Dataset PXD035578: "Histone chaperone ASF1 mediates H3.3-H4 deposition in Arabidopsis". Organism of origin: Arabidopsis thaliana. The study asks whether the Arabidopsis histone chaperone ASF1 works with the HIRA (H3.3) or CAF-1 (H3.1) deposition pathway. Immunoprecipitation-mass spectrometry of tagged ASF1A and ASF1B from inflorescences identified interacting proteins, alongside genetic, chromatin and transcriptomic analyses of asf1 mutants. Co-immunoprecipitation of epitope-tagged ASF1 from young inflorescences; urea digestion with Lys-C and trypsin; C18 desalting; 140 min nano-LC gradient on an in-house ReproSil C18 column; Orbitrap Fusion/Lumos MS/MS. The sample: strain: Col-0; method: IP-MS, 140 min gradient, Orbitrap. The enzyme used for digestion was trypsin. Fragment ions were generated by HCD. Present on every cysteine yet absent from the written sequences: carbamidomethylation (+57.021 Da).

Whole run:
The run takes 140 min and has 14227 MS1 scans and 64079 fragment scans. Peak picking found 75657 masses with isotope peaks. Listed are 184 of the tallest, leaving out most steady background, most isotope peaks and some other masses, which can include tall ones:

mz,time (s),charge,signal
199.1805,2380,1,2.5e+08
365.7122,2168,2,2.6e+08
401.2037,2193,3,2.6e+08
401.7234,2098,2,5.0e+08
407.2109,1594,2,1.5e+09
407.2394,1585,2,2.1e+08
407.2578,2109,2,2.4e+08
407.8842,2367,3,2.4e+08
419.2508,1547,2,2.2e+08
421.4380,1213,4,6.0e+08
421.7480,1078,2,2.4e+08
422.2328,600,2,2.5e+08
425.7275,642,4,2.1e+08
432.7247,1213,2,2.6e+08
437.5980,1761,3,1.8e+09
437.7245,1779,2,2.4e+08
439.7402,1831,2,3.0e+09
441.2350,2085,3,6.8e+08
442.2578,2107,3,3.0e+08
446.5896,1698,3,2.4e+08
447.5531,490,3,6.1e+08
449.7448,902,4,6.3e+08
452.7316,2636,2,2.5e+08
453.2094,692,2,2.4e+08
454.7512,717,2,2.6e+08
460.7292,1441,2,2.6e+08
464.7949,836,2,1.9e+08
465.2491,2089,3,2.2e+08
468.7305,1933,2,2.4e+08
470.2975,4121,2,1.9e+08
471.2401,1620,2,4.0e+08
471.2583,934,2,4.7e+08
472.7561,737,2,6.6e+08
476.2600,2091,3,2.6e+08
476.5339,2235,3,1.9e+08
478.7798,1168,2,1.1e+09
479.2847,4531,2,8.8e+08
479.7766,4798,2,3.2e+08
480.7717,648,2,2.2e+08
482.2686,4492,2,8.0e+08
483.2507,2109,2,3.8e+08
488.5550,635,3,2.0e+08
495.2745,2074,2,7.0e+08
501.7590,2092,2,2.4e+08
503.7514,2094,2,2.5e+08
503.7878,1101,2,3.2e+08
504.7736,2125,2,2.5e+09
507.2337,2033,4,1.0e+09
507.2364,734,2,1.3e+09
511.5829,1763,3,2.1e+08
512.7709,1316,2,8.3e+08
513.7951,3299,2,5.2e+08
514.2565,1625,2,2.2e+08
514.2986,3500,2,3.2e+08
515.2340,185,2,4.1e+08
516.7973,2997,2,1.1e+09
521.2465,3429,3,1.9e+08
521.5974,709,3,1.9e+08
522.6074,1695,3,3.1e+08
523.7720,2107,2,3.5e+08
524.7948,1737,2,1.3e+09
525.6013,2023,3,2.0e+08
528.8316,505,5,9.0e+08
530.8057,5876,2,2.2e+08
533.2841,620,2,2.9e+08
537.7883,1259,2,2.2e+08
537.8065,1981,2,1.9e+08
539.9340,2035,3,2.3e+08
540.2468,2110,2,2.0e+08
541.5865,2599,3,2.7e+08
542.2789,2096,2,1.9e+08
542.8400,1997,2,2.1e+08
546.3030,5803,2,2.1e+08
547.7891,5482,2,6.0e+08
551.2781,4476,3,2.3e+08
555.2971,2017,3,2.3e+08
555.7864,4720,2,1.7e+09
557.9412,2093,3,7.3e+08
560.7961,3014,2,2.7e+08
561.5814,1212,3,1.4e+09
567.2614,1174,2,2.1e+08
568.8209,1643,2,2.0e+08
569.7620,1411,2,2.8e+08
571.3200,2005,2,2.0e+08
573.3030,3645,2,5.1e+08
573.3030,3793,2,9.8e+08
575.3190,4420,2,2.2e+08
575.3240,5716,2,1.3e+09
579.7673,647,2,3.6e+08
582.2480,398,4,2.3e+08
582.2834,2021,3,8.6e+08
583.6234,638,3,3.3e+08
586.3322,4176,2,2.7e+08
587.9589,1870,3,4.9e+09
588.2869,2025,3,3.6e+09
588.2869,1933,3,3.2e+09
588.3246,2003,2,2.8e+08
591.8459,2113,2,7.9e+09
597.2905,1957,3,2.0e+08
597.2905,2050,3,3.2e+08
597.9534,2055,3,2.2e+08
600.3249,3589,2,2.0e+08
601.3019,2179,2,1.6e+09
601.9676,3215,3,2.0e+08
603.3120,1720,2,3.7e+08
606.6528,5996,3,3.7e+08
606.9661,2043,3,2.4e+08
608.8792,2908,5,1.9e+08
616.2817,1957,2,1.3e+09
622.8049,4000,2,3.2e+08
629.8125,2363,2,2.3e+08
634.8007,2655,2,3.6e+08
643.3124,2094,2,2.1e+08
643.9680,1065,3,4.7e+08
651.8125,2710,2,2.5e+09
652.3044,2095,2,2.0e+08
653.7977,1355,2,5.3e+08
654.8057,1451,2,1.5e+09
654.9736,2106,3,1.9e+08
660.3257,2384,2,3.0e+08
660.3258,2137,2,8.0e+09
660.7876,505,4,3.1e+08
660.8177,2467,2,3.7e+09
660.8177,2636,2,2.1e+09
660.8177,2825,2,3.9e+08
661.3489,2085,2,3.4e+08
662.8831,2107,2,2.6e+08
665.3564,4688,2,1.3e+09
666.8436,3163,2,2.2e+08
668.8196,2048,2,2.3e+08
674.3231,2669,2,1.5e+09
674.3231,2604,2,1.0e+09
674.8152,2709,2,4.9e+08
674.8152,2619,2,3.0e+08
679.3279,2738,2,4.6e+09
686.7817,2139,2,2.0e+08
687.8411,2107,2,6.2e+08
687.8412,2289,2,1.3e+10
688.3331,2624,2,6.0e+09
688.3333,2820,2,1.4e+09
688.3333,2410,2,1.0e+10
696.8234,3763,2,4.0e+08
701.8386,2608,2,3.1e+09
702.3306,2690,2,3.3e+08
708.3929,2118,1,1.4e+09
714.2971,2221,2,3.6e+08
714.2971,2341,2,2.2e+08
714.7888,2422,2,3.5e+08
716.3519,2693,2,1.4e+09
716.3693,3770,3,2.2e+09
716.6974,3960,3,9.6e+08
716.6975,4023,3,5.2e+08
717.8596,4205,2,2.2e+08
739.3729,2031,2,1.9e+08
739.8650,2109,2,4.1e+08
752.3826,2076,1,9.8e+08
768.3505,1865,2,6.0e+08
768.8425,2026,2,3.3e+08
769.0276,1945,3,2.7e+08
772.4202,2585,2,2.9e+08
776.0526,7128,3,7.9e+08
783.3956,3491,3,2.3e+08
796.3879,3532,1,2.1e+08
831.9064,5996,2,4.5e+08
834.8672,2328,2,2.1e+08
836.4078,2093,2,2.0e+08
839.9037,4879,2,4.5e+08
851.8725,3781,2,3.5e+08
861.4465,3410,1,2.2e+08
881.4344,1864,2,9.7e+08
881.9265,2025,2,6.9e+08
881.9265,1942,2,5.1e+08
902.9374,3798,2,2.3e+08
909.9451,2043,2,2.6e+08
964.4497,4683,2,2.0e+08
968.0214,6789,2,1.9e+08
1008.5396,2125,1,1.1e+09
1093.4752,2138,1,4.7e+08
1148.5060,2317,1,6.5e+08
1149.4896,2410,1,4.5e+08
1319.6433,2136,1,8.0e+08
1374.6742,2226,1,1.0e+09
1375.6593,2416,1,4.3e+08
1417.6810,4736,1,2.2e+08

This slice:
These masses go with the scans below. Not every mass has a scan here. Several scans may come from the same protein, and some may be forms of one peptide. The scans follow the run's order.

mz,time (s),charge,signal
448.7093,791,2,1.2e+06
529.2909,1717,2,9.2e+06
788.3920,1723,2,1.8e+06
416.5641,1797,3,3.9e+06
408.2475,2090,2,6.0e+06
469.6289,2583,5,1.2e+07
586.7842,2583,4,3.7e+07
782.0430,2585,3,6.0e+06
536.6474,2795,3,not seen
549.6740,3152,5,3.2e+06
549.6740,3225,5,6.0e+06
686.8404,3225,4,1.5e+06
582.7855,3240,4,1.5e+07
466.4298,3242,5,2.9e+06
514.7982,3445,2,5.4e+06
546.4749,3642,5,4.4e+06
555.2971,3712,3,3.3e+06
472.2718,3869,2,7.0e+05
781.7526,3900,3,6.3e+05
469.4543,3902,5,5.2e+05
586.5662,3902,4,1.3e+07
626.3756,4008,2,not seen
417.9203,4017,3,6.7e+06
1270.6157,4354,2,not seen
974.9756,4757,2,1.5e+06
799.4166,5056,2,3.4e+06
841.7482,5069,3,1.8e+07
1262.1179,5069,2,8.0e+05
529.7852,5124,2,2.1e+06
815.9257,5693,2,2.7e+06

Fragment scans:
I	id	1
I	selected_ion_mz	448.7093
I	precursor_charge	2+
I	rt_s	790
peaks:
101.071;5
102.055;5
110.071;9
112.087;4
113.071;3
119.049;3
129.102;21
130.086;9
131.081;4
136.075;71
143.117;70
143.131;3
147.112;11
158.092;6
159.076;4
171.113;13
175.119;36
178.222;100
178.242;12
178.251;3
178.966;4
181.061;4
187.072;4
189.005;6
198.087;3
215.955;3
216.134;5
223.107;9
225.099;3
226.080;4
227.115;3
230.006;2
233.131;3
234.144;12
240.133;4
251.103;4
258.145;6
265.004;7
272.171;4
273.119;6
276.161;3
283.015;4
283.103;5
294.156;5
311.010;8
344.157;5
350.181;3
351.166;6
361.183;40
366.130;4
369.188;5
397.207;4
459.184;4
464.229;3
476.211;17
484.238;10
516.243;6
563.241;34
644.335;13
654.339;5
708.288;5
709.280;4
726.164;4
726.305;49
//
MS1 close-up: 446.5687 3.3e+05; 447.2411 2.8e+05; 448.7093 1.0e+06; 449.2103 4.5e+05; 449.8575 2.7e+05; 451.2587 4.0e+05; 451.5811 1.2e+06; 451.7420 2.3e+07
Call: AVYSDADR
Confidence in the match: 99%
Source protein: Methylcrotonoyl-CoA carboxylase subunit alpha, mitochondrial (MCCA, Q42523)
Ion assignments:
m/z 136.075: Imm-Y
m/z 143.117: a2
m/z 726.305: y6
m/z 361.183: y3
m/z 175.119: y1
m/z 563.241: y5
m/z 476.211: y4
m/z 171.113: b2
m/z 223.107: YS-CO internal
m/z 158.092: y1-NH3
m/z 273.119: y2-NH3
m/z 344.157: y3-NH3
m/z 708.288: y6-H2O
m/z 251.103: YS internal
m/z 366.130: YSD internal
m/z 187.072: DA internal
m/z 112.087: Imm-R-NH3
m/z 159.076: DA-CO internal
m/z 459.184: y4-NH3
m/z 709.280: y6-NH3

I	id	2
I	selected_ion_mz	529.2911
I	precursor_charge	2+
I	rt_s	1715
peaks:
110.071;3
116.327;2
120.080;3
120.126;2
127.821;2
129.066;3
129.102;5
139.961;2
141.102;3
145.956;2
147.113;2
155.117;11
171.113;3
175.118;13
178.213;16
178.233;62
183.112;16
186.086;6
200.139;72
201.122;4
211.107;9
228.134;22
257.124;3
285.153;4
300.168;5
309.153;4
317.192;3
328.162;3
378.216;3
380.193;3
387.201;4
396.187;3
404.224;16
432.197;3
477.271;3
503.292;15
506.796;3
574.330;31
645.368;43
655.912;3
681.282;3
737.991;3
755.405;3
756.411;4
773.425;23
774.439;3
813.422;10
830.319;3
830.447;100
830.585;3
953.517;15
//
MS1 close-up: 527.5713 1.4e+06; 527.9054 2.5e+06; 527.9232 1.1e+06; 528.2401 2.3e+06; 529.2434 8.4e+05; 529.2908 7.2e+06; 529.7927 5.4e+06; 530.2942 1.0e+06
Call: NLGQAAVSAAR
Confidence in the match: 99%
Source protein: Methylcrotonoyl-CoA carboxylase subunit alpha, mitochondrial (MCCA, Q42523)
Ion assignments:
m/z 830.447: y9
m/z 200.139: a2
m/z 645.368: y7
m/z 574.330: y6
m/z 773.425: y8
m/z 228.134: b2
m/z 404.224: y4
m/z 503.292: y5
m/z 175.118: y1
m/z 813.422: y9-NH3
m/z 211.107: b2-NH3
m/z 186.086: GQ internal
m/z 300.168: y3-NH3
m/z 285.153: b3
m/z 387.201: y4-NH3
m/z 257.124: GQA internal
m/z 317.192: y3
m/z 396.187: b4-NH3
m/z 328.162: GQAA internal
m/z 171.113: LG internal

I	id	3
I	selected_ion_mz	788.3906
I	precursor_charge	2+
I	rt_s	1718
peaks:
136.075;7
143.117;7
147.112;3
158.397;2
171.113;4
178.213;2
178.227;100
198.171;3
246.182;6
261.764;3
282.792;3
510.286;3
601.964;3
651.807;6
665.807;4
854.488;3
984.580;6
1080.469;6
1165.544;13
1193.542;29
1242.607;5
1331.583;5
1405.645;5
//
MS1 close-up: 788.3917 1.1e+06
Compared with scan 1, this peptide measures about 679.36 Da heavier. The peaks in common include that scan's b2. Shifted by that mass: scan 1's y1 to 854.488 (y7 here), y5 to 1242.607 (y11 here).
Call: AVYSDADRDSLHVK
Confidence in the match: 99%
Source protein: Methylcrotonoyl-CoA carboxylase subunit alpha, mitochondrial (MCCA, Q42523)
Ion assignments:
m/z 1193.542: b11
m/z 1165.544: a11
m/z 143.117: a2
m/z 136.075: Imm-Y
m/z 246.182: y2
m/z 1080.469: b10
m/z 1242.607: y11
m/z 665.807: b12²⁺
m/z 171.113: b2
m/z 147.112: y1
m/z 854.488: y7

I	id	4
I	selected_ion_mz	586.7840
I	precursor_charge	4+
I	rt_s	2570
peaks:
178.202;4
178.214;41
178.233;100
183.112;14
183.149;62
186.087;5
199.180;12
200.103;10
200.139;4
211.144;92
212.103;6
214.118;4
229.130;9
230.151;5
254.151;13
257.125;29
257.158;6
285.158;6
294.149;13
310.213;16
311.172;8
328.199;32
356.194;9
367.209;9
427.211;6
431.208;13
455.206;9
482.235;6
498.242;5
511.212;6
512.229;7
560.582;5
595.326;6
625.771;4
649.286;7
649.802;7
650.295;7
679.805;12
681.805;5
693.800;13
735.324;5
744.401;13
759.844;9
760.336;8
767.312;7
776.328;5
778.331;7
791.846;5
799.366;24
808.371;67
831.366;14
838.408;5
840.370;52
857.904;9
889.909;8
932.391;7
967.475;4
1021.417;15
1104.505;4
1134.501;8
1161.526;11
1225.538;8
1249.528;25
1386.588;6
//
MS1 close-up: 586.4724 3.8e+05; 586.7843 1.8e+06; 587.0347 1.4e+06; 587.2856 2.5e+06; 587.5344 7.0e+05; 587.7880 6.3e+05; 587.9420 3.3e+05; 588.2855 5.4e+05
Call: GAAGVPLVPGYHGHEQDIDHM[Oxidation]K
Confidence in the match: 90%
Source protein: Methylcrotonoyl-CoA carboxylase subunit alpha, mitochondrial (MCCA, Q42523)
Ion assignments:
m/z 808.371: y14-CH4SO²⁺
m/z 840.370: y14²⁺
m/z 328.199: a5
m/z 257.125: b4
m/z 831.366: y14-H2O²⁺
m/z 294.149: y2
m/z 431.208: y3
m/z 1161.526: y10-CH4SO
m/z 200.103: b3
m/z 229.130: a4
m/z 367.209: y3-CH4SO
m/z 356.194: b5
m/z 857.904: y15-CH4SO²⁺
m/z 759.844: y13-CH4SO²⁺
m/z 1225.538: y10
m/z 889.909: y15²⁺
m/z 649.802: y11-CH4SO²⁺
m/z 482.235: y4-CH4SO
m/z 595.326: y5-CH4SO
m/z 560.582: y14³⁺
m/z 791.846: y13²⁺
m/z 681.805: y11²⁺
m/z 230.151: y2-CH4SO
m/z 838.408: y7-CH4SO
m/z 1104.505: y9-CH4SO

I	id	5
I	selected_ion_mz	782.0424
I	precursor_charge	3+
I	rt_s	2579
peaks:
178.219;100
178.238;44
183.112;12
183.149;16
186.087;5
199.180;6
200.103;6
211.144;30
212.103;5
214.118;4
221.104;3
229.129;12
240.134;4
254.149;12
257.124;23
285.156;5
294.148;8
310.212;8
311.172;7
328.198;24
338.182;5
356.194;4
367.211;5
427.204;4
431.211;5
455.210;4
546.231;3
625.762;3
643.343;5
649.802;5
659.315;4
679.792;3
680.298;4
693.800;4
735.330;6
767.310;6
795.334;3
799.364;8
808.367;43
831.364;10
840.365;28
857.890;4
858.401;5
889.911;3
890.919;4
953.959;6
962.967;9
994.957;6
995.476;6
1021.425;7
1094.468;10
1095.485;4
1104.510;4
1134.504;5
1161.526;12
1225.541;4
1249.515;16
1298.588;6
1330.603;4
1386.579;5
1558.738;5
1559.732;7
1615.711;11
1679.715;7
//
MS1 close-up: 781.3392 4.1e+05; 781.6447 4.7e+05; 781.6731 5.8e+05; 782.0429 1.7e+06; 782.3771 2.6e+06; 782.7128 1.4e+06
Same neutral mass as scan 4, in a different charge state and at about the same time. Shared peaks include that scan's b3, b4, b5, y2, y3, y10, y14²⁺ and y15²⁺.
Call: GAAGVPLVPGYHGHEQDIDHM[Oxidation]K
Confidence in the match: 90%
Source protein: Methylcrotonoyl-CoA carboxylase subunit alpha, mitochondrial (MCCA, Q42523)
Ion assignments:
m/z 808.367: y14-CH4SO²⁺
m/z 840.365: y14²⁺
m/z 328.198: a5
m/z 257.124: b4
m/z 1161.526: y10-CH4SO
m/z 229.129: a4
m/z 831.364: y14-H2O²⁺
m/z 962.967: y17-CH4SO²⁺
m/z 294.148: y2
m/z 1679.715: y14
m/z 200.103: b3
m/z 1298.588: y11-CH4SO
m/z 994.957: y17²⁺
m/z 431.211: y3
m/z 338.182: b5-H2O
m/z 367.211: y3-CH4SO
m/z 1104.510: y9-CH4SO
m/z 356.194: b5
m/z 1225.541: y10
m/z 659.315: y5
m/z 546.231: y4
m/z 889.911: y15²⁺

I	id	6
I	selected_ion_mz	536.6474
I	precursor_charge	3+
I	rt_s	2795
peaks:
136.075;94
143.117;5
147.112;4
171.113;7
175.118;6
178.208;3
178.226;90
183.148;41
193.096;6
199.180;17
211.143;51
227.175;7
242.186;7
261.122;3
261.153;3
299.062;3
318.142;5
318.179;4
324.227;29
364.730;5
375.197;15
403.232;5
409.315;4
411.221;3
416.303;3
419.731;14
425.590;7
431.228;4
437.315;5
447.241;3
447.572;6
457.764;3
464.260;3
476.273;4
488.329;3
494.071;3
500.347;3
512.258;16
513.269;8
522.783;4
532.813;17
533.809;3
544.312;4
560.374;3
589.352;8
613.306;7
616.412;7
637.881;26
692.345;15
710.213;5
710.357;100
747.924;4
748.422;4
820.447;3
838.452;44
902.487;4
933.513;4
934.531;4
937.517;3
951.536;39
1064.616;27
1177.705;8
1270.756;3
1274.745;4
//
Call: IGYPIIIKPTHGGGGK
Confidence in the match: 99%
Source protein: Methylcrotonoyl-CoA carboxylase subunit alpha, mitochondrial (MCCA, Q42523)
Ion assignments:
m/z 710.357: y8
m/z 136.075: Imm-Y
m/z 211.143: PI internal
m/z 838.452: y9
m/z 183.148: PI-CO internal
m/z 951.536: y10
m/z 324.227: PII internal
m/z 1064.616: y11
m/z 637.881: y13²⁺
m/z 532.813: y11²⁺
m/z 199.180: II-CO internal
m/z 512.258: y6
m/z 692.345: y8-H2O
m/z 375.197: y5
m/z 419.731: y9²⁺
m/z 589.352: y12²⁺
m/z 1177.705: y12
m/z 171.113: b2
m/z 227.175: II internal
m/z 242.186: IK internal
m/z 425.590: y13³⁺
m/z 613.306: y7
m/z 403.232: a4
m/z 143.117: a2
m/z 437.315: PIII internal
m/z 318.142: GYP internal
m/z 431.228: b4
m/z 1274.745: y13
m/z 476.273: y10²⁺
m/z 748.422: y15²⁺ isotope
m/z 147.112: y1
m/z 747.924: y15²⁺
m/z 318.179: y4
m/z 544.312: b5
m/z 820.447: y9-H2O
m/z 464.260: KPTH internal
m/z 411.221: y9-NH3²⁺
m/z 261.153: y3
m/z 261.122: YP internal

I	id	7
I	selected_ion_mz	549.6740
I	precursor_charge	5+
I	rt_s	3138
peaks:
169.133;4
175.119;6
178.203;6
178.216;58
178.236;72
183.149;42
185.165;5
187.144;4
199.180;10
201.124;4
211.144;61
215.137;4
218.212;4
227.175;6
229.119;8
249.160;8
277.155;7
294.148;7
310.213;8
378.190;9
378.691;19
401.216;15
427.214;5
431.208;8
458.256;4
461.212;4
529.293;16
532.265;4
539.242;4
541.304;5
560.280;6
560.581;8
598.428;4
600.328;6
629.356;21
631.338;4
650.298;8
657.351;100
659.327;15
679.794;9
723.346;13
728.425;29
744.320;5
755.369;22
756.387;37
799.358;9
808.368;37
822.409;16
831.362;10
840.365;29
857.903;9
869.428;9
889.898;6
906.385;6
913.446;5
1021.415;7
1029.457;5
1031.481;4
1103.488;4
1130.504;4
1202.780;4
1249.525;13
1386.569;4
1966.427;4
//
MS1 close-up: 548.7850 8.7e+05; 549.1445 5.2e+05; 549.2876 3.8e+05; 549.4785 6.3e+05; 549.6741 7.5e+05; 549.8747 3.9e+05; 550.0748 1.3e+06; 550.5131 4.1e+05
Relative to scan 4, the neutral mass is about 400.23 Da heavier. Recurring here: scan 4's y2, y3, y14²⁺, y14³⁺ and y15²⁺. Moved by the same mass: that scan's b3 to 600.328 (b6 here), b4 to 657.351 (b7 here).
Call: RIMGAAGVPLVPGYHGHEQDIDHM[Oxidation]K
Confidence in the match: 90%
Source protein: Methylcrotonoyl-CoA carboxylase subunit alpha, mitochondrial (MCCA, Q42523)
Ion assignments:
m/z 657.351: b7
m/z 808.368: y14-CH4SO²⁺
m/z 840.365: y14²⁺
m/z 629.356: a7
m/z 529.293: b5
m/z 659.327: y5
m/z 831.362: y14-H2O²⁺
m/z 857.903: y15-CH4SO²⁺
m/z 560.581: y14³⁺
m/z 310.213: VPL internal
m/z 431.208: y3
m/z 294.148: y2
m/z 889.898: y15²⁺
m/z 600.328: b6
m/z 458.256: b4

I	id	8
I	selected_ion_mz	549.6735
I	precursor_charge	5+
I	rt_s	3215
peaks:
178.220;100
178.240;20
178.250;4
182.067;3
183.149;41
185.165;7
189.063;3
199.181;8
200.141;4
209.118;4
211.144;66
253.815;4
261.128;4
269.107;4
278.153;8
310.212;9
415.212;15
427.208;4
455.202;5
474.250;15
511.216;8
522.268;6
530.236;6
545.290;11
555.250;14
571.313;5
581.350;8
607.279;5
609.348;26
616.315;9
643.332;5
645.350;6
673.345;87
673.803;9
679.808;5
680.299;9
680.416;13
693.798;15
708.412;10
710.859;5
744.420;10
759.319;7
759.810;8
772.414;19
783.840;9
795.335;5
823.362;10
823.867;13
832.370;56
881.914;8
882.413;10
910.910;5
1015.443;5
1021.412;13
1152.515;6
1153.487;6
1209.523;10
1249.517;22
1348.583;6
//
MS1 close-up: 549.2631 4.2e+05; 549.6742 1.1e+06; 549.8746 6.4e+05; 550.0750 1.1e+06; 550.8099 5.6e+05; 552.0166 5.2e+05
Call: RIM[Oxidation]GAAGVPLVPGYHGHEQDIDHMK
Confidence in the match: 99%
Source protein: Methylcrotonoyl-CoA carboxylase subunit alpha, mitochondrial (MCCA, Q42523)
Ion assignments:
m/z 673.345: b7
m/z 211.144: PL internal
m/z 832.370: y14²⁺
m/z 183.149: PL-CO internal
m/z 609.348: b13-H2O²⁺
m/z 772.414: b8
m/z 415.212: y3
m/z 474.250: b4
m/z 555.250: y14³⁺
m/z 823.867: y14-NH3²⁺
m/z 545.290: b5
m/z 1209.523: y10
m/z 823.362: y14-H2O²⁺
m/z 744.420: a8
m/z 708.412: b8-CH4SO
m/z 882.413: y15²⁺ isotope
m/z 783.840: y13²⁺
m/z 310.212: VPL internal
m/z 616.315: b6
m/z 673.803: y11²⁺
m/z 881.914: y15²⁺
m/z 278.153: y2
m/z 530.236: y4
m/z 1152.515: y9
m/z 645.350: a7
m/z 1015.443: y8
m/z 455.202: PGYH internal
m/z 643.332: y5
m/z 209.118: b3²⁺
m/z 261.128: y2-NH3
m/z 269.107: HM internal

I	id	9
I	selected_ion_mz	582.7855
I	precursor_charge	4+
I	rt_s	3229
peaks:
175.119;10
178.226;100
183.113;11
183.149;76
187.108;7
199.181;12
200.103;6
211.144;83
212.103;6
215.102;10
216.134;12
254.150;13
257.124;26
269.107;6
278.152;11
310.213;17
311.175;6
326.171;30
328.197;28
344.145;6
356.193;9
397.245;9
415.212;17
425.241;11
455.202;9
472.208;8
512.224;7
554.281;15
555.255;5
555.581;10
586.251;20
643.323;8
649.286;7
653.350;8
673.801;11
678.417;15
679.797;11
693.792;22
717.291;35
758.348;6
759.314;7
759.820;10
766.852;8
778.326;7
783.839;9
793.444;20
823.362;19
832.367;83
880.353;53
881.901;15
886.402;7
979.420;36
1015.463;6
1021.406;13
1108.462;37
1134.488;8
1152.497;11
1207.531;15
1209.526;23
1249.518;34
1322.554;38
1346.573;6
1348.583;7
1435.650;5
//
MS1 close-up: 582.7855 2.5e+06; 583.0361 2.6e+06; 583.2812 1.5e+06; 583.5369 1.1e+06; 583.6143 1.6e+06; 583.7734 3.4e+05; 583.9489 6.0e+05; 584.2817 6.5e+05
Compared with scan 5, the neutral mass is about 15.99 Da lighter. Recurring here: scan 5's b3, b4 and b5. Shifted by that mass, divided by the ion's charge: that scan's y2 to 278.152, y3 to 415.212, y5 to 643.323, y10 to 1209.526, y14²⁺ to 832.367.
Call: GAAGVPLVPGYHGHEQDIDHMK
Confidence in the match: 99%
Source protein: Methylcrotonoyl-CoA carboxylase subunit alpha, mitochondrial (MCCA, Q42523)
Ion assignments:
m/z 832.367: y14²⁺
m/z 328.197: a5
m/z 257.124: b4
m/z 1209.526: y10
m/z 823.362: y14-H2O²⁺
m/z 415.212: y3
m/z 310.213: VPL internal
m/z 881.901: y15²⁺
m/z 254.150: GVP internal
m/z 673.801: y11²⁺
m/z 278.152: y2
m/z 1152.497: y9
m/z 356.193: b5
m/z 783.839: y13²⁺
m/z 455.202: PGYH internal
m/z 643.323: y5
m/z 1134.488: y9-H2O
m/z 886.402: y7
m/z 512.224: y4-H2O
m/z 649.286: PGYHGH internal
m/z 1015.463: y8
m/z 758.348: y6
m/z 200.103: b3
m/z 1346.573: y11
m/z 344.145: DID internal
m/z 555.255: y14³⁺

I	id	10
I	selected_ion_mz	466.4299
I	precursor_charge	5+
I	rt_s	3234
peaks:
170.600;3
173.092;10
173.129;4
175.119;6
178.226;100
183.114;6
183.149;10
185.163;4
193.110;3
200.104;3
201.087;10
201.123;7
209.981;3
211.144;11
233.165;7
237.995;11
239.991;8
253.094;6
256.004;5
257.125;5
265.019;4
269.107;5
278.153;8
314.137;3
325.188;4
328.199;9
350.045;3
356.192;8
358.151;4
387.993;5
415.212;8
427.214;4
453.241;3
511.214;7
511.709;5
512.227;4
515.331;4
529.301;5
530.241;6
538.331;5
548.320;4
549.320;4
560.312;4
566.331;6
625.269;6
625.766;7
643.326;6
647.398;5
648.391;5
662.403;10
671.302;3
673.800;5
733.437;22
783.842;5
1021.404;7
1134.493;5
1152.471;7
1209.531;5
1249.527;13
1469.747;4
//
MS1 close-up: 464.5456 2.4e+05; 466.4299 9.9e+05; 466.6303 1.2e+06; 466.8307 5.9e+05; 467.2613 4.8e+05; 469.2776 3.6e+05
Same neutral mass as scan 9, at another charge and at about the same time. Shared peaks include scan 9's b4, b5, y2, y3, y5, y10, y11²⁺ and y13²⁺.
Call: GAAGVPLVPGYHGHEQDIDHMK
Confidence in the match: 99%
Source protein: Methylcrotonoyl-CoA carboxylase subunit alpha, mitochondrial (MCCA, Q42523)
Ion assignments:
m/z 328.199: a5
m/z 415.212: y3
m/z 356.192: b5
m/z 278.153: y2
m/z 566.331: b7
m/z 530.241: y4
m/z 643.326: y5
m/z 538.331: a7
m/z 257.125: b4
m/z 673.800: y11²⁺
m/z 1134.493: y9-H2O
m/z 1209.531: y10
m/z 783.842: y13²⁺
m/z 512.227: y4-H2O
m/z 548.320: b7-H2O
m/z 200.104: b3
m/z 453.241: b6

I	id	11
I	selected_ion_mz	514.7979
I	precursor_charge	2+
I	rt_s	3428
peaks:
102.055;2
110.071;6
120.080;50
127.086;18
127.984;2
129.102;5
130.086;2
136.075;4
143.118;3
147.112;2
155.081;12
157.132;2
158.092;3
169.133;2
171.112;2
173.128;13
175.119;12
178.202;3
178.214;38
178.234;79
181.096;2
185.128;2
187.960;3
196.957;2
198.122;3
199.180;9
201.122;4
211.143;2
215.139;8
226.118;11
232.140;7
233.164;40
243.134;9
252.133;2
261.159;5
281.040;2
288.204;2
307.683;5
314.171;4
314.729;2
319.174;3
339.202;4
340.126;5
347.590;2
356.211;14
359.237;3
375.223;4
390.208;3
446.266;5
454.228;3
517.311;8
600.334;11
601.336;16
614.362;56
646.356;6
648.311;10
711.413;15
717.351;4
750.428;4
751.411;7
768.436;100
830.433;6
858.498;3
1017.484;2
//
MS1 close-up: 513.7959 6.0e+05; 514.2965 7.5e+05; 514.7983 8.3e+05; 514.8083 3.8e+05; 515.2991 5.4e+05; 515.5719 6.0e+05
Call: FIGPPASAIR
Confidence in the match: 99%
Source protein: Methylcrotonoyl-CoA carboxylase subunit alpha, mitochondrial (MCCA, Q42523)
Ion assignments:
m/z 768.436: y8
m/z 614.362: y6
m/z 120.080: Imm-F
m/z 233.164: a2
m/z 127.086: GP-CO internal
m/z 711.413: y7
m/z 356.211: y7²⁺
m/z 175.119: y1
m/z 155.081: GP internal
m/z 517.311: y5
m/z 751.411: y8-NH3
m/z 446.266: y4
m/z 307.683: y6²⁺
m/z 261.159: b2
m/z 750.428: y8-H2O
m/z 158.092: y1-NH3
m/z 143.118: IG-CO internal
m/z 359.237: y3
m/z 252.133: GPP internal
m/z 157.132: AI-CO internal
m/z 288.204: y2
m/z 171.112: IG internal
m/z 185.128: AI internal

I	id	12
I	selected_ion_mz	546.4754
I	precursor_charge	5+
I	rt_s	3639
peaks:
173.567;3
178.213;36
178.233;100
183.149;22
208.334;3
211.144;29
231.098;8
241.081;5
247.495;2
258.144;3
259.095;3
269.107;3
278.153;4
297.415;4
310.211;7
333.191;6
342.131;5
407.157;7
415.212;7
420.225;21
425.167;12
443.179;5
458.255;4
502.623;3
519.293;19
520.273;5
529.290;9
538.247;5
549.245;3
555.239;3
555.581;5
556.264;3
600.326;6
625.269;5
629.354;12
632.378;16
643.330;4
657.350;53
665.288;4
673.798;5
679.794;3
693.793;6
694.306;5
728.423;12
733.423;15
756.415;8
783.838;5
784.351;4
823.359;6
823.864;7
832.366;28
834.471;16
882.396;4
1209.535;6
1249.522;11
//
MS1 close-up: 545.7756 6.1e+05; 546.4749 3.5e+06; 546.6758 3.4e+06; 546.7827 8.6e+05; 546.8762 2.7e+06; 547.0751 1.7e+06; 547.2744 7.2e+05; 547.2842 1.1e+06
Relative to scan 8, this peptide measures about 15.99 Da lighter. The peaks in common include that scan's y2, y3, y5, y10, y11²⁺, y13²⁺, y14²⁺ and y14³⁺. Shifted by that mass: that scan's b4 to 458.255, b5 to 529.290, b6 to 600.326, b7 to 657.350, b8 to 756.415.
Call: RIMGAAGVPLVPGYHGHEQDIDHMK
Confidence in the match: 99%
Source protein: Methylcrotonoyl-CoA carboxylase subunit alpha, mitochondrial (MCCA, Q42523)
Ion assignments:
m/z 657.350: b7
m/z 832.366: y14²⁺
m/z 728.423: a8
m/z 629.354: a7
m/z 529.290: b5
m/z 756.415: b8
m/z 310.211: VPL internal
m/z 823.864: y14-NH3²⁺
m/z 415.212: y3
m/z 823.359: y14-H2O²⁺
m/z 1209.535: y10
m/z 600.326: b6
m/z 673.798: y11²⁺
m/z 783.838: y13²⁺
m/z 278.153: y2
m/z 643.330: y5
m/z 458.255: b4
m/z 665.288: y11-NH3²⁺
m/z 555.239: y14³⁺
Likely interfering peptide: EETTLVSWK (2+, m/z 546.78): y2 333.191, y3 420.225, y4 519.293, y5 632.378, y6 733.423, y7 834.471

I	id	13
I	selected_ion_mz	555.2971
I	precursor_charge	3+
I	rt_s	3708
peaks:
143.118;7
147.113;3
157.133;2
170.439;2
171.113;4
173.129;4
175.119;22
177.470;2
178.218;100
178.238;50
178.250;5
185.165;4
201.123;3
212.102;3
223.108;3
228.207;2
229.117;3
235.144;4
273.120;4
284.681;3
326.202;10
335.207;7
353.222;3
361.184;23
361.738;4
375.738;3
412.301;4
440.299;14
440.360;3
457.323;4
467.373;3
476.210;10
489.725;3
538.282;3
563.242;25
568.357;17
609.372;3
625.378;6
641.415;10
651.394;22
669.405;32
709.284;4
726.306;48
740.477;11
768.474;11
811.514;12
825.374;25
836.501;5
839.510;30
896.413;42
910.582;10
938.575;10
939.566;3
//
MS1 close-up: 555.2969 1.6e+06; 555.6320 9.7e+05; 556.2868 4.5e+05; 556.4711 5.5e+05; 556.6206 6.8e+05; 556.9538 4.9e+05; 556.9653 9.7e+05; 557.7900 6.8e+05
Compared with scan 1, this peptide measures about 767.47 Da heavier. Shared peaks include that scan's y1, y3, y4, y5 and y6. Shifted by that mass: that scan's b2 to 938.575 (b9 here).
Call: RLGIQTVAVYSDADR
Confidence in the match: 99%
Source protein: Methylcrotonoyl-CoA carboxylase subunit alpha, mitochondrial (MCCA, Q42523)
Ion assignments:
m/z 726.306: y6
m/z 896.413: y8
m/z 669.405: b6
m/z 839.510: b8
m/z 563.242: y5
m/z 825.374: y7
m/z 361.184: y3
m/z 651.394: b6-H2O
m/z 175.119: y1
m/z 568.357: b5
m/z 440.299: b4
m/z 811.514: a8
m/z 740.477: a7
m/z 768.474: b7
m/z 326.202: b6-H2O²⁺
m/z 476.210: y4
m/z 641.415: a6
m/z 938.575: b9
m/z 910.582: a9
m/z 143.118: LG-CO internal
m/z 335.207: b6²⁺
m/z 412.301: a4
m/z 273.120: y2-NH3
m/z 173.129: TV-CO internal
m/z 171.113: LG internal
m/z 709.284: y6-NH3
m/z 284.681: b5²⁺
m/z 201.123: TV internal
m/z 375.738: b7-H2O²⁺

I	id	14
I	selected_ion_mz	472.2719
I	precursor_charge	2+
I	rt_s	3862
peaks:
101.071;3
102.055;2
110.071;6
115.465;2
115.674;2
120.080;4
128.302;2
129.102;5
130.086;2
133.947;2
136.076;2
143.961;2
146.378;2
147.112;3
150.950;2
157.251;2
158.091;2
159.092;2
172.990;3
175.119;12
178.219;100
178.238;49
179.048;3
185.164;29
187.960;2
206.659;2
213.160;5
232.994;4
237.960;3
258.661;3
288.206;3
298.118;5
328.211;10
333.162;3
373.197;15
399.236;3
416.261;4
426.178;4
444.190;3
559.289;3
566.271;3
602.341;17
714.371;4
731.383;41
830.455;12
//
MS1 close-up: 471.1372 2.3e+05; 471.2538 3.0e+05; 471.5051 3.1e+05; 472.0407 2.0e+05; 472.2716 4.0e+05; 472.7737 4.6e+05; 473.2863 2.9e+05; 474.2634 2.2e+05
Call: LVEWQIR
Confidence in the match: 99%
Source protein: Methylcrotonoyl-CoA carboxylase subunit alpha, mitochondrial (MCCA, Q42523)
Ion assignments:
m/z 731.383: y5
m/z 185.164: a2
m/z 602.341: y4
m/z 830.455: y6
m/z 175.119: y1
m/z 213.160: b2
m/z 426.178: EWQ-H2O internal
m/z 416.261: y3
m/z 399.236: y3-NH3
m/z 101.071: Imm-Q
m/z 288.206: y2
m/z 444.190: EWQ internal
m/z 159.092: Imm-W
m/z 158.091: y1-NH3
m/z 102.055: Imm-E

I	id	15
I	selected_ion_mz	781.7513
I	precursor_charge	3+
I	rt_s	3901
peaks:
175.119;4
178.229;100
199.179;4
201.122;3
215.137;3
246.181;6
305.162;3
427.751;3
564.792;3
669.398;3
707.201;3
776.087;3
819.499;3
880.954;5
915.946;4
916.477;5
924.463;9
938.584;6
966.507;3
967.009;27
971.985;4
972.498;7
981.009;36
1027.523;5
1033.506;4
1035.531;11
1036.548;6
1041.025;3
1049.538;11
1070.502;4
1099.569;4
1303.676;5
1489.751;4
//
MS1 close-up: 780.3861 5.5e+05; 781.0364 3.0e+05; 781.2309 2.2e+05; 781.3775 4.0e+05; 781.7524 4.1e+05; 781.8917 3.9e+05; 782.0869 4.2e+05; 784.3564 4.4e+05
Against scan 3, the neutral mass is about 767.47 Da heavier. Shared peaks include scan 3's y2. Moved by the same mass, divided by the ion's charge: scan 3's b2 to 938.584 (b9 here), b12²⁺ to 1049.538 (b19²⁺ here).
Call: RLGIQTVAVYSDADRDSLHVK
Confidence in the match: 90%
Source protein: Methylcrotonoyl-CoA carboxylase subunit alpha, mitochondrial (MCCA, Q42523)
Ion assignments:
m/z 981.009: b18²⁺
m/z 1049.538: b19²⁺
m/z 924.463: b17²⁺
m/z 972.498: b18-NH3²⁺
m/z 938.584: b9
m/z 246.181: y2
m/z 1303.676: b12
m/z 880.954: b16²⁺
m/z 1489.751: b14
m/z 971.985: b18-H2O²⁺
m/z 915.946: b17-NH3²⁺
m/z 1041.025: b19-NH3²⁺
m/z 776.087: parent-NH3³⁺
m/z 669.398: b6
m/z 427.751: y7²⁺

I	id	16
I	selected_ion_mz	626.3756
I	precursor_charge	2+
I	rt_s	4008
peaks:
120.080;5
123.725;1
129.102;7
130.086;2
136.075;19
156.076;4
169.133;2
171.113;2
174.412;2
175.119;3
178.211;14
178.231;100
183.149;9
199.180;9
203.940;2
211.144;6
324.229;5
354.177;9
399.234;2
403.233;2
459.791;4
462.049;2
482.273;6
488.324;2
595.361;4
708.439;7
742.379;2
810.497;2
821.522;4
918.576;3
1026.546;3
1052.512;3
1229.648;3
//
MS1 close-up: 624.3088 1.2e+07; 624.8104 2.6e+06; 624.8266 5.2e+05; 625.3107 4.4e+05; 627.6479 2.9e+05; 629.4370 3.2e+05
Compared with scan 6, the neutral mass is about 356.18 Da lighter. Recurring here: scan 6's b2. Moved by the same mass: that scan's y6 to 156.076 (y1 here), y8 to 354.177 (y3 here), y9 to 482.273 (y4 here), y10 to 595.361 (y5 here), y11 to 708.439 (y6 here).
Call: IGYPIIIKPTH
Confidence in the match: 99%
Source protein: Methylcrotonoyl-CoA carboxylase subunit alpha, mitochondrial (MCCA, Q42523)
Ion assignments:
m/z 136.075: Imm-Y
m/z 354.177: y3
m/z 708.439: y6
m/z 482.273: y4
m/z 324.229: PII internal
m/z 595.361: y5
m/z 459.791: y8²⁺
m/z 156.076: y1
m/z 821.522: y7
m/z 918.576: y8
m/z 171.113: b2

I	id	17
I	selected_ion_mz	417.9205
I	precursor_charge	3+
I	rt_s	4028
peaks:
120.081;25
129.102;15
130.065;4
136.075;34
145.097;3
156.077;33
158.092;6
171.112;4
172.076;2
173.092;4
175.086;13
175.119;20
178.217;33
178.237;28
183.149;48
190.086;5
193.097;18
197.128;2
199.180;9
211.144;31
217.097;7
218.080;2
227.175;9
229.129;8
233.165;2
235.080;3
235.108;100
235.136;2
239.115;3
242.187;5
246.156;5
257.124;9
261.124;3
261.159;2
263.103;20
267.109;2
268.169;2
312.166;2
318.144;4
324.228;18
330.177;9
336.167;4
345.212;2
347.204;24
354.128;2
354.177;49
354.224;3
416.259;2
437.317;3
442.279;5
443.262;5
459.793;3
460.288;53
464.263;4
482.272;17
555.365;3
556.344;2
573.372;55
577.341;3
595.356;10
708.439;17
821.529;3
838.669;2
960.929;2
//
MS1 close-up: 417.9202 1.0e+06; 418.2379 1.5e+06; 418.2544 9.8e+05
The same neutral mass as scan 16, in a different charge state and at about the same time. Shared peaks include that scan's b2, y1, y3, y4, y5, y6, y7 and y8²⁺.
Call: IGYPIIIKPTH
Confidence in the match: 99%
Source protein: Methylcrotonoyl-CoA carboxylase subunit alpha, mitochondrial (MCCA, Q42523)
Ion assignments:
m/z 354.177: y3
m/z 136.075: Imm-Y
m/z 156.077: y1
m/z 324.228: PII internal
m/z 708.439: y6
m/z 482.272: y4
m/z 595.356: y5
m/z 257.124: y2
m/z 336.167: y3-H2O
m/z 171.112: b2
m/z 318.144: GYP internal
m/z 464.263: y4-H2O
m/z 821.529: y7
m/z 239.115: y2-H2O
m/z 459.793: y8²⁺
m/z 577.341: y5-H2O

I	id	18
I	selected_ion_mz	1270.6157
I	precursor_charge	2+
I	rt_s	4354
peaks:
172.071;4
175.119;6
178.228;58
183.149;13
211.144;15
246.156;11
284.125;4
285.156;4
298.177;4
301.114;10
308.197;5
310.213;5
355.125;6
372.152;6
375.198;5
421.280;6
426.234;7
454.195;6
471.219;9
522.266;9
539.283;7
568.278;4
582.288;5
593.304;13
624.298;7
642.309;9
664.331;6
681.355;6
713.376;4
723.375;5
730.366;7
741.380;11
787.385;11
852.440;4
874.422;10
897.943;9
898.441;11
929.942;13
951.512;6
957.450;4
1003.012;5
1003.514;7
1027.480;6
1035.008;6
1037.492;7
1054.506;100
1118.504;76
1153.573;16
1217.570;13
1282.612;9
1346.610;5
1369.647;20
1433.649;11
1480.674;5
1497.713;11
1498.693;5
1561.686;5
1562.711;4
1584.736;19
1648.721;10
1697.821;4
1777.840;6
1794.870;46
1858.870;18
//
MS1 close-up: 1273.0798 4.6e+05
Call: VANGEPLPLSQSEVPM[Oxidation]SGHAFEAR with an M+1 precursor
Confidence in the match: 99%
Source protein: Methylcrotonoyl-CoA carboxylase subunit alpha, mitochondrial (MCCA, Q42523)
Ion assignments:
m/z 1054.506: y10-CH4SO
m/z 1118.504: y10
m/z 1794.870: y17-CH4SO
m/z 1369.647: y13-CH4SO
m/z 1584.736: y15-CH4SO
m/z 1858.870: y17
m/z 1153.573: y11-CH4SO
m/z 929.942: y17²⁺
m/z 593.304: y5
m/z 1217.570: y11
m/z 1433.649: y13
m/z 246.156: y2
m/z 1497.713: y14-CH4SO
m/z 787.385: y7
m/z 898.441: y17-CH4SO²⁺ isotope
m/z 874.422: y8
m/z 301.114: NGE internal
m/z 1648.721: y15
m/z 1282.612: y12-CH4SO
m/z 897.943: y17-CH4SO²⁺
m/z 522.266: y4
m/z 642.309: PLSQSE internal
m/z 471.219: b5
m/z 426.234: PLSQ internal
m/z 730.366: y6
m/z 1003.514: y19-CH4SO²⁺ isotope
m/z 664.331: b7-NH3
m/z 175.119: y1
m/z 454.195: b5-NH3
m/z 421.280: PLPL internal
m/z 681.355: b7
m/z 372.152: ANGE internal
m/z 1035.008: y19²⁺
m/z 375.198: y3
m/z 308.197: PLP internal
m/z 1003.012: y19-CH4SO²⁺
m/z 1346.610: y12
m/z 1697.821: y16-CH4SO
m/z 298.177: PLS internal
m/z 285.156: b3
m/z 284.125: GEP internal
m/z 568.278: b6
m/z 957.450: y9-CH4SO

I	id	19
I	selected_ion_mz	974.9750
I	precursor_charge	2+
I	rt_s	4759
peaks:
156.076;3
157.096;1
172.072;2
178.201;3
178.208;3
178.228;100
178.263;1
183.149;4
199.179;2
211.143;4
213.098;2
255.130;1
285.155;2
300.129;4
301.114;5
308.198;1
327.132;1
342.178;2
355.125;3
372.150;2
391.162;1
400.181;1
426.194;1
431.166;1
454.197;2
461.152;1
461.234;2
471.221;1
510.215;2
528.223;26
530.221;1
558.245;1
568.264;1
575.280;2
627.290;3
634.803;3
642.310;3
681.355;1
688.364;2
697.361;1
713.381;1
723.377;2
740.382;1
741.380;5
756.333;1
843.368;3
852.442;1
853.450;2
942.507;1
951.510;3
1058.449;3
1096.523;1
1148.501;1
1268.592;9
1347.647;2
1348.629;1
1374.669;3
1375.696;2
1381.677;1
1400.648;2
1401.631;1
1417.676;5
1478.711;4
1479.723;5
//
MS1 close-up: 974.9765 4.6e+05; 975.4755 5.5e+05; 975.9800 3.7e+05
Call: VANGEPLPLSQSEVPMSGH
Confidence in the match: 99%
Source protein: Methylcrotonoyl-CoA carboxylase subunit alpha, mitochondrial (MCCA, Q42523)
Ion assignments:
m/z 528.223: y5
m/z 1268.592: y12
m/z 1479.723: y14 isotope
m/z 301.114: NGE internal
m/z 1478.711: y14
m/z 300.129: y3
m/z 1058.449: y10
m/z 156.076: y1
m/z 642.310: PLSQSE internal
m/z 634.803: y12²⁺
m/z 843.368: y8
m/z 627.290: y6
m/z 213.098: y2
m/z 510.215: y5-H2O
m/z 285.155: b3
m/z 454.197: b5-NH3
m/z 372.150: ANGE internal
m/z 342.178: b4
m/z 308.198: PLP internal
m/z 471.221: b5
m/z 681.355: b7
m/z 568.264: b6
m/z 756.333: y7
m/z 1381.677: y13
m/z 431.166: y4

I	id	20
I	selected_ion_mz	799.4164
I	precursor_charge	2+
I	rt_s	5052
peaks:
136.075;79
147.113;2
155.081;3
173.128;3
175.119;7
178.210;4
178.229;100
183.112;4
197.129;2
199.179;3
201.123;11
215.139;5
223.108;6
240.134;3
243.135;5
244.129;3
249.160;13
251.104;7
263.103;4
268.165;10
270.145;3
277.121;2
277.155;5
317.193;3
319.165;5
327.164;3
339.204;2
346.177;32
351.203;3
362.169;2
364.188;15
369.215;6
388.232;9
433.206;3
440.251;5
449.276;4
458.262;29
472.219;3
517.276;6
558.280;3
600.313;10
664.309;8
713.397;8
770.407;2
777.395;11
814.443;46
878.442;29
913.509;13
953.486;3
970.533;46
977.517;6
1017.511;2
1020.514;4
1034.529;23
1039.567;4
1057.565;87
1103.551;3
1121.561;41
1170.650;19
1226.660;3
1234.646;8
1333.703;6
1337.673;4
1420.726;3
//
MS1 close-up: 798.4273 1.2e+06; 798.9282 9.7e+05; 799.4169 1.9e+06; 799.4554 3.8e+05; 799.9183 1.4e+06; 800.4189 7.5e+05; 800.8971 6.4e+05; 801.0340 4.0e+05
Call: LSYLSGVTIM[Oxidation]EAAAR
Confidence in the match: 99%
Source protein: Methylcrotonoyl-CoA carboxylase subunit alpha, mitochondrial (MCCA, Q42523)
Ion assignments:
m/z 1057.565: y11-CH4SO
m/z 136.075: Imm-Y
m/z 814.443: y8-CH4SO
m/z 970.533: y10-CH4SO
m/z 1121.561: y11
m/z 346.177: b3-H2O
m/z 878.442: y8
m/z 1034.529: y10
m/z 1170.650: y12-CH4SO
m/z 364.188: b3
m/z 913.509: y9-CH4SO
m/z 777.395: y7
m/z 201.123: b2
m/z 600.313: y6-CH4SO
m/z 388.232: y4
m/z 713.397: y7-CH4SO
m/z 1234.646: y12
m/z 664.309: y6
m/z 175.119: y1
m/z 977.517: y9
m/z 517.276: y5
m/z 183.112: b2-H2O
m/z 1103.551: y11-H2O
m/z 173.128: a2
m/z 244.129: SGV internal
m/z 317.193: y3
m/z 1017.511: y10-NH3

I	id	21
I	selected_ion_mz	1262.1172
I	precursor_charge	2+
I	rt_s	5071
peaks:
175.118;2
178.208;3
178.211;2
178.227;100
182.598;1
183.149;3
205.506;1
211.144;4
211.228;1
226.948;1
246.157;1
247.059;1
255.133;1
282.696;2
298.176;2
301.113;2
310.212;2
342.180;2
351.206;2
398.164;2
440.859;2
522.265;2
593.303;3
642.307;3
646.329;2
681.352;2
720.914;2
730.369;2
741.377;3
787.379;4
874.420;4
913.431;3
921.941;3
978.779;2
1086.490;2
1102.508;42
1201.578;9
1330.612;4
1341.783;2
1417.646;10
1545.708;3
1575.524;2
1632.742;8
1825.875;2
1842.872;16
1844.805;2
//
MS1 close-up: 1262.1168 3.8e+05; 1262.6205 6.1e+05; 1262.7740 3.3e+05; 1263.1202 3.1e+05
Against scan 19, this peptide measures about 574.28 Da heavier. Shared peaks include that scan's b4 and b7. Shifted by that mass: scan 19's y1 to 730.369 (y6 here), y2 to 787.379 (y7 here), y3 to 874.420 (y8 here), y5 to 1102.508 (y10 here), y6 to 1201.578 (y11 here).
Call: VANGEPLPLSQSEVPMSGHAFEAR
Confidence in the match: 99%
Source protein: Methylcrotonoyl-CoA carboxylase subunit alpha, mitochondrial (MCCA, Q42523)
Ion assignments:
m/z 1102.508: y10
m/z 1842.872: y17
m/z 1417.646: y13
m/z 1201.578: y11
m/z 1632.742: y15
m/z 211.144: PL internal
m/z 1330.612: y12
m/z 874.420: y8
m/z 787.379: y7
m/z 921.941: y17²⁺
m/z 1545.708: y14
m/z 593.303: y5
m/z 183.149: PL-CO internal
m/z 642.307: PLSQSE internal
m/z 913.431: y17-NH3²⁺
m/z 1825.875: y17-NH3
m/z 681.352: b7
m/z 298.176: PLS internal
m/z 301.113: NGE internal
m/z 398.164: NGEP internal
m/z 730.369: y6
m/z 522.265: y4
m/z 342.180: b4
m/z 175.118: y1
m/z 246.157: y2

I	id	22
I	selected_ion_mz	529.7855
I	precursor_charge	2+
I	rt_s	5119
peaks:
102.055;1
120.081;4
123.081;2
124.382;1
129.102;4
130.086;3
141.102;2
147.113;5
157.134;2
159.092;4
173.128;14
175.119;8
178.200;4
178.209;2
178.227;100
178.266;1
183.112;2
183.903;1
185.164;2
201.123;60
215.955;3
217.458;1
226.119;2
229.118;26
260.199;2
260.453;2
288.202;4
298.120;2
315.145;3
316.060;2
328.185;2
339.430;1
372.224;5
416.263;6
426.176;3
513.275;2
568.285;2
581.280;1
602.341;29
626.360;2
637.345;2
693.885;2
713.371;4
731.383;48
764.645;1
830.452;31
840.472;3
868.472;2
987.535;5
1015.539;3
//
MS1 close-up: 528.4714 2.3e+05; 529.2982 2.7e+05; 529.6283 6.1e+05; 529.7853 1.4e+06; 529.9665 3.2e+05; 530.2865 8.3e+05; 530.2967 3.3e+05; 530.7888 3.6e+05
Compared with scan 14, this peptide measures about 115.03 Da heavier. Recurring here: scan 14's y1, y2, y3, y4, y5 and y6. Shifted by that mass: that scan's b2 to 328.185 (b3 here).
Call: DLVEWQIR
Confidence in the match: 99%
Source protein: Methylcrotonoyl-CoA carboxylase subunit alpha, mitochondrial (MCCA, Q42523)
Ion assignments:
m/z 201.123: a2
m/z 731.383: y5
m/z 830.452: y6
m/z 602.341: y4
m/z 229.118: b2
m/z 175.119: y1
m/z 416.263: y3
m/z 159.092: Imm-W
m/z 713.371: y5-H2O
m/z 288.202: y2
m/z 315.145: WQ internal
m/z 328.185: b3
m/z 102.055: Imm-E

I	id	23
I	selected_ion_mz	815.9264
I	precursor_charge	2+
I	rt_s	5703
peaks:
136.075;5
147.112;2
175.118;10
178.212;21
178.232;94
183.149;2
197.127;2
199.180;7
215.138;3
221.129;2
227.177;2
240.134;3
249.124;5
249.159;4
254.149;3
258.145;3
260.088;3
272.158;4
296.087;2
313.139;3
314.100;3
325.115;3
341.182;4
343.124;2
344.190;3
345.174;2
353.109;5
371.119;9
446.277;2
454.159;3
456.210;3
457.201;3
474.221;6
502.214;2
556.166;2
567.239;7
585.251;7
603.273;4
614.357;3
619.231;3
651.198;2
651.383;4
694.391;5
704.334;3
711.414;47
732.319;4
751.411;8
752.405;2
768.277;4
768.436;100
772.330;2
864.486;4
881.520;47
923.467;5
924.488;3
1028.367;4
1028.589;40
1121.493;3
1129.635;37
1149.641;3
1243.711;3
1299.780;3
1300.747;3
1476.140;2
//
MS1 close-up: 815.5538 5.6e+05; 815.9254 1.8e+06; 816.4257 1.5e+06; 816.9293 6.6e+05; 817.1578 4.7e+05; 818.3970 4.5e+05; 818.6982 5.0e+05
Against scan 11, the neutral mass is about 602.26 Da heavier. Recurring here: that scan's y1, y6, y7 and y8.
Call: EDSGLTFIGPPASAIR
Confidence in the match: 99%
Source protein: Methylcrotonoyl-CoA carboxylase subunit alpha, mitochondrial (MCCA, Q42523)
Ion assignments:
m/z 768.436: y8
m/z 881.520: y9
m/z 711.414: y7
m/z 1028.589: y10
m/z 1129.635: y11
m/z 175.118: y1
m/z 371.119: b4-H2O
m/z 751.411: y15²⁺
m/z 585.251: b6-H2O
m/z 474.221: a5
m/z 249.124: TF internal
m/z 694.391: y7-NH3
m/z 732.319: b7-H2O
m/z 864.486: y9-NH3
m/z 272.158: GLT internal
m/z 215.138: LT internal
m/z 258.145: SGL internal
m/z 260.088: DSG internal
m/z 614.357: y6
m/z 240.134: SGL-H2O internal
m/z 314.100: b3-H2O
m/z 254.149: GLT-H2O internal
m/z 197.127: LT-H2O internal
m/z 221.129: TF-CO internal
m/z 502.214: b5

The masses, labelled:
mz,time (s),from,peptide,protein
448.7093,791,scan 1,AVYSDADR,MCCA
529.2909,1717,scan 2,NLGQAAVSAAR,MCCA
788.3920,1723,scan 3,AVYSDADRDSLHVK,MCCA
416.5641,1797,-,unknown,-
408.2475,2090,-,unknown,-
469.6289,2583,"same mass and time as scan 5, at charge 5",GAAGVPLVPGYHGHEQDIDHM[Oxidation]K,MCCA
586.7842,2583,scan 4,GAAGVPLVPGYHGHEQDIDHM[Oxidation]K,MCCA
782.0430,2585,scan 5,GAAGVPLVPGYHGHEQDIDHM[Oxidation]K,MCCA
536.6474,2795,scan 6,IGYPIIIKPTHGGGGK,MCCA
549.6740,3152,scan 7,RIMGAAGVPLVPGYHGHEQDIDHM[Oxidation]K,MCCA
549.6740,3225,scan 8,RIM[Oxidation]GAAGVPLVPGYHGHEQDIDHMK,MCCA
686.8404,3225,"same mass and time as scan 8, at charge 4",RIM[Oxidation]GAAGVPLVPGYHGHEQDIDHMK,MCCA
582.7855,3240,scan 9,GAAGVPLVPGYHGHEQDIDHMK,MCCA
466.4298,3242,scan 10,GAAGVPLVPGYHGHEQDIDHMK,MCCA
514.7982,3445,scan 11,FIGPPASAIR,MCCA
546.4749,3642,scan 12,RIMGAAGVPLVPGYHGHEQDIDHMK,MCCA
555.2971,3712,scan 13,RLGIQTVAVYSDADR,MCCA
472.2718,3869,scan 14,LVEWQIR,MCCA
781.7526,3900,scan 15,RLGIQTVAVYSDADRDSLHVK,MCCA
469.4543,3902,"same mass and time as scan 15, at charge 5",RLGIQTVAVYSDADRDSLHVK,MCCA
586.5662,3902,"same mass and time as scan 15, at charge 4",RLGIQTVAVYSDADRDSLHVK,MCCA
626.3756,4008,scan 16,IGYPIIIKPTH,MCCA
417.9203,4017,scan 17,IGYPIIIKPTH,MCCA
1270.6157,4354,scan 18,VANGEPLPLSQSEVPM[Oxidation]SGHAFEAR with an M+1 precursor,MCCA
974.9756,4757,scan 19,VANGEPLPLSQSEVPMSGH,MCCA
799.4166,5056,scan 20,LSYLSGVTIM[Oxidation]EAAAR,MCCA
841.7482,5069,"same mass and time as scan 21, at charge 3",VANGEPLPLSQSEVPMSGHAFEAR,MCCA
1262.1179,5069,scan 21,VANGEPLPLSQSEVPMSGHAFEAR,MCCA
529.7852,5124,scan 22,DLVEWQIR,MCCA
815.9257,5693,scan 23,EDSGLTFIGPPASAIR,MCCA

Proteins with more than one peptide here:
- Scans 1, 2, 3, 4, 5, 6, 7, 8, 9, 10, 11, 12, 13, 14, 15, 16, 17, 18, 19, 20, 21, 22 and 23: 16 peptides of Methylcrotonoyl-CoA carboxylase subunit alpha, mitochondrial (MCCA, Q42523). These scans cover residues 59-79, 94-108, 132-147, 157-181, 187-202, 290-300 and 344-375 of its 734 residues.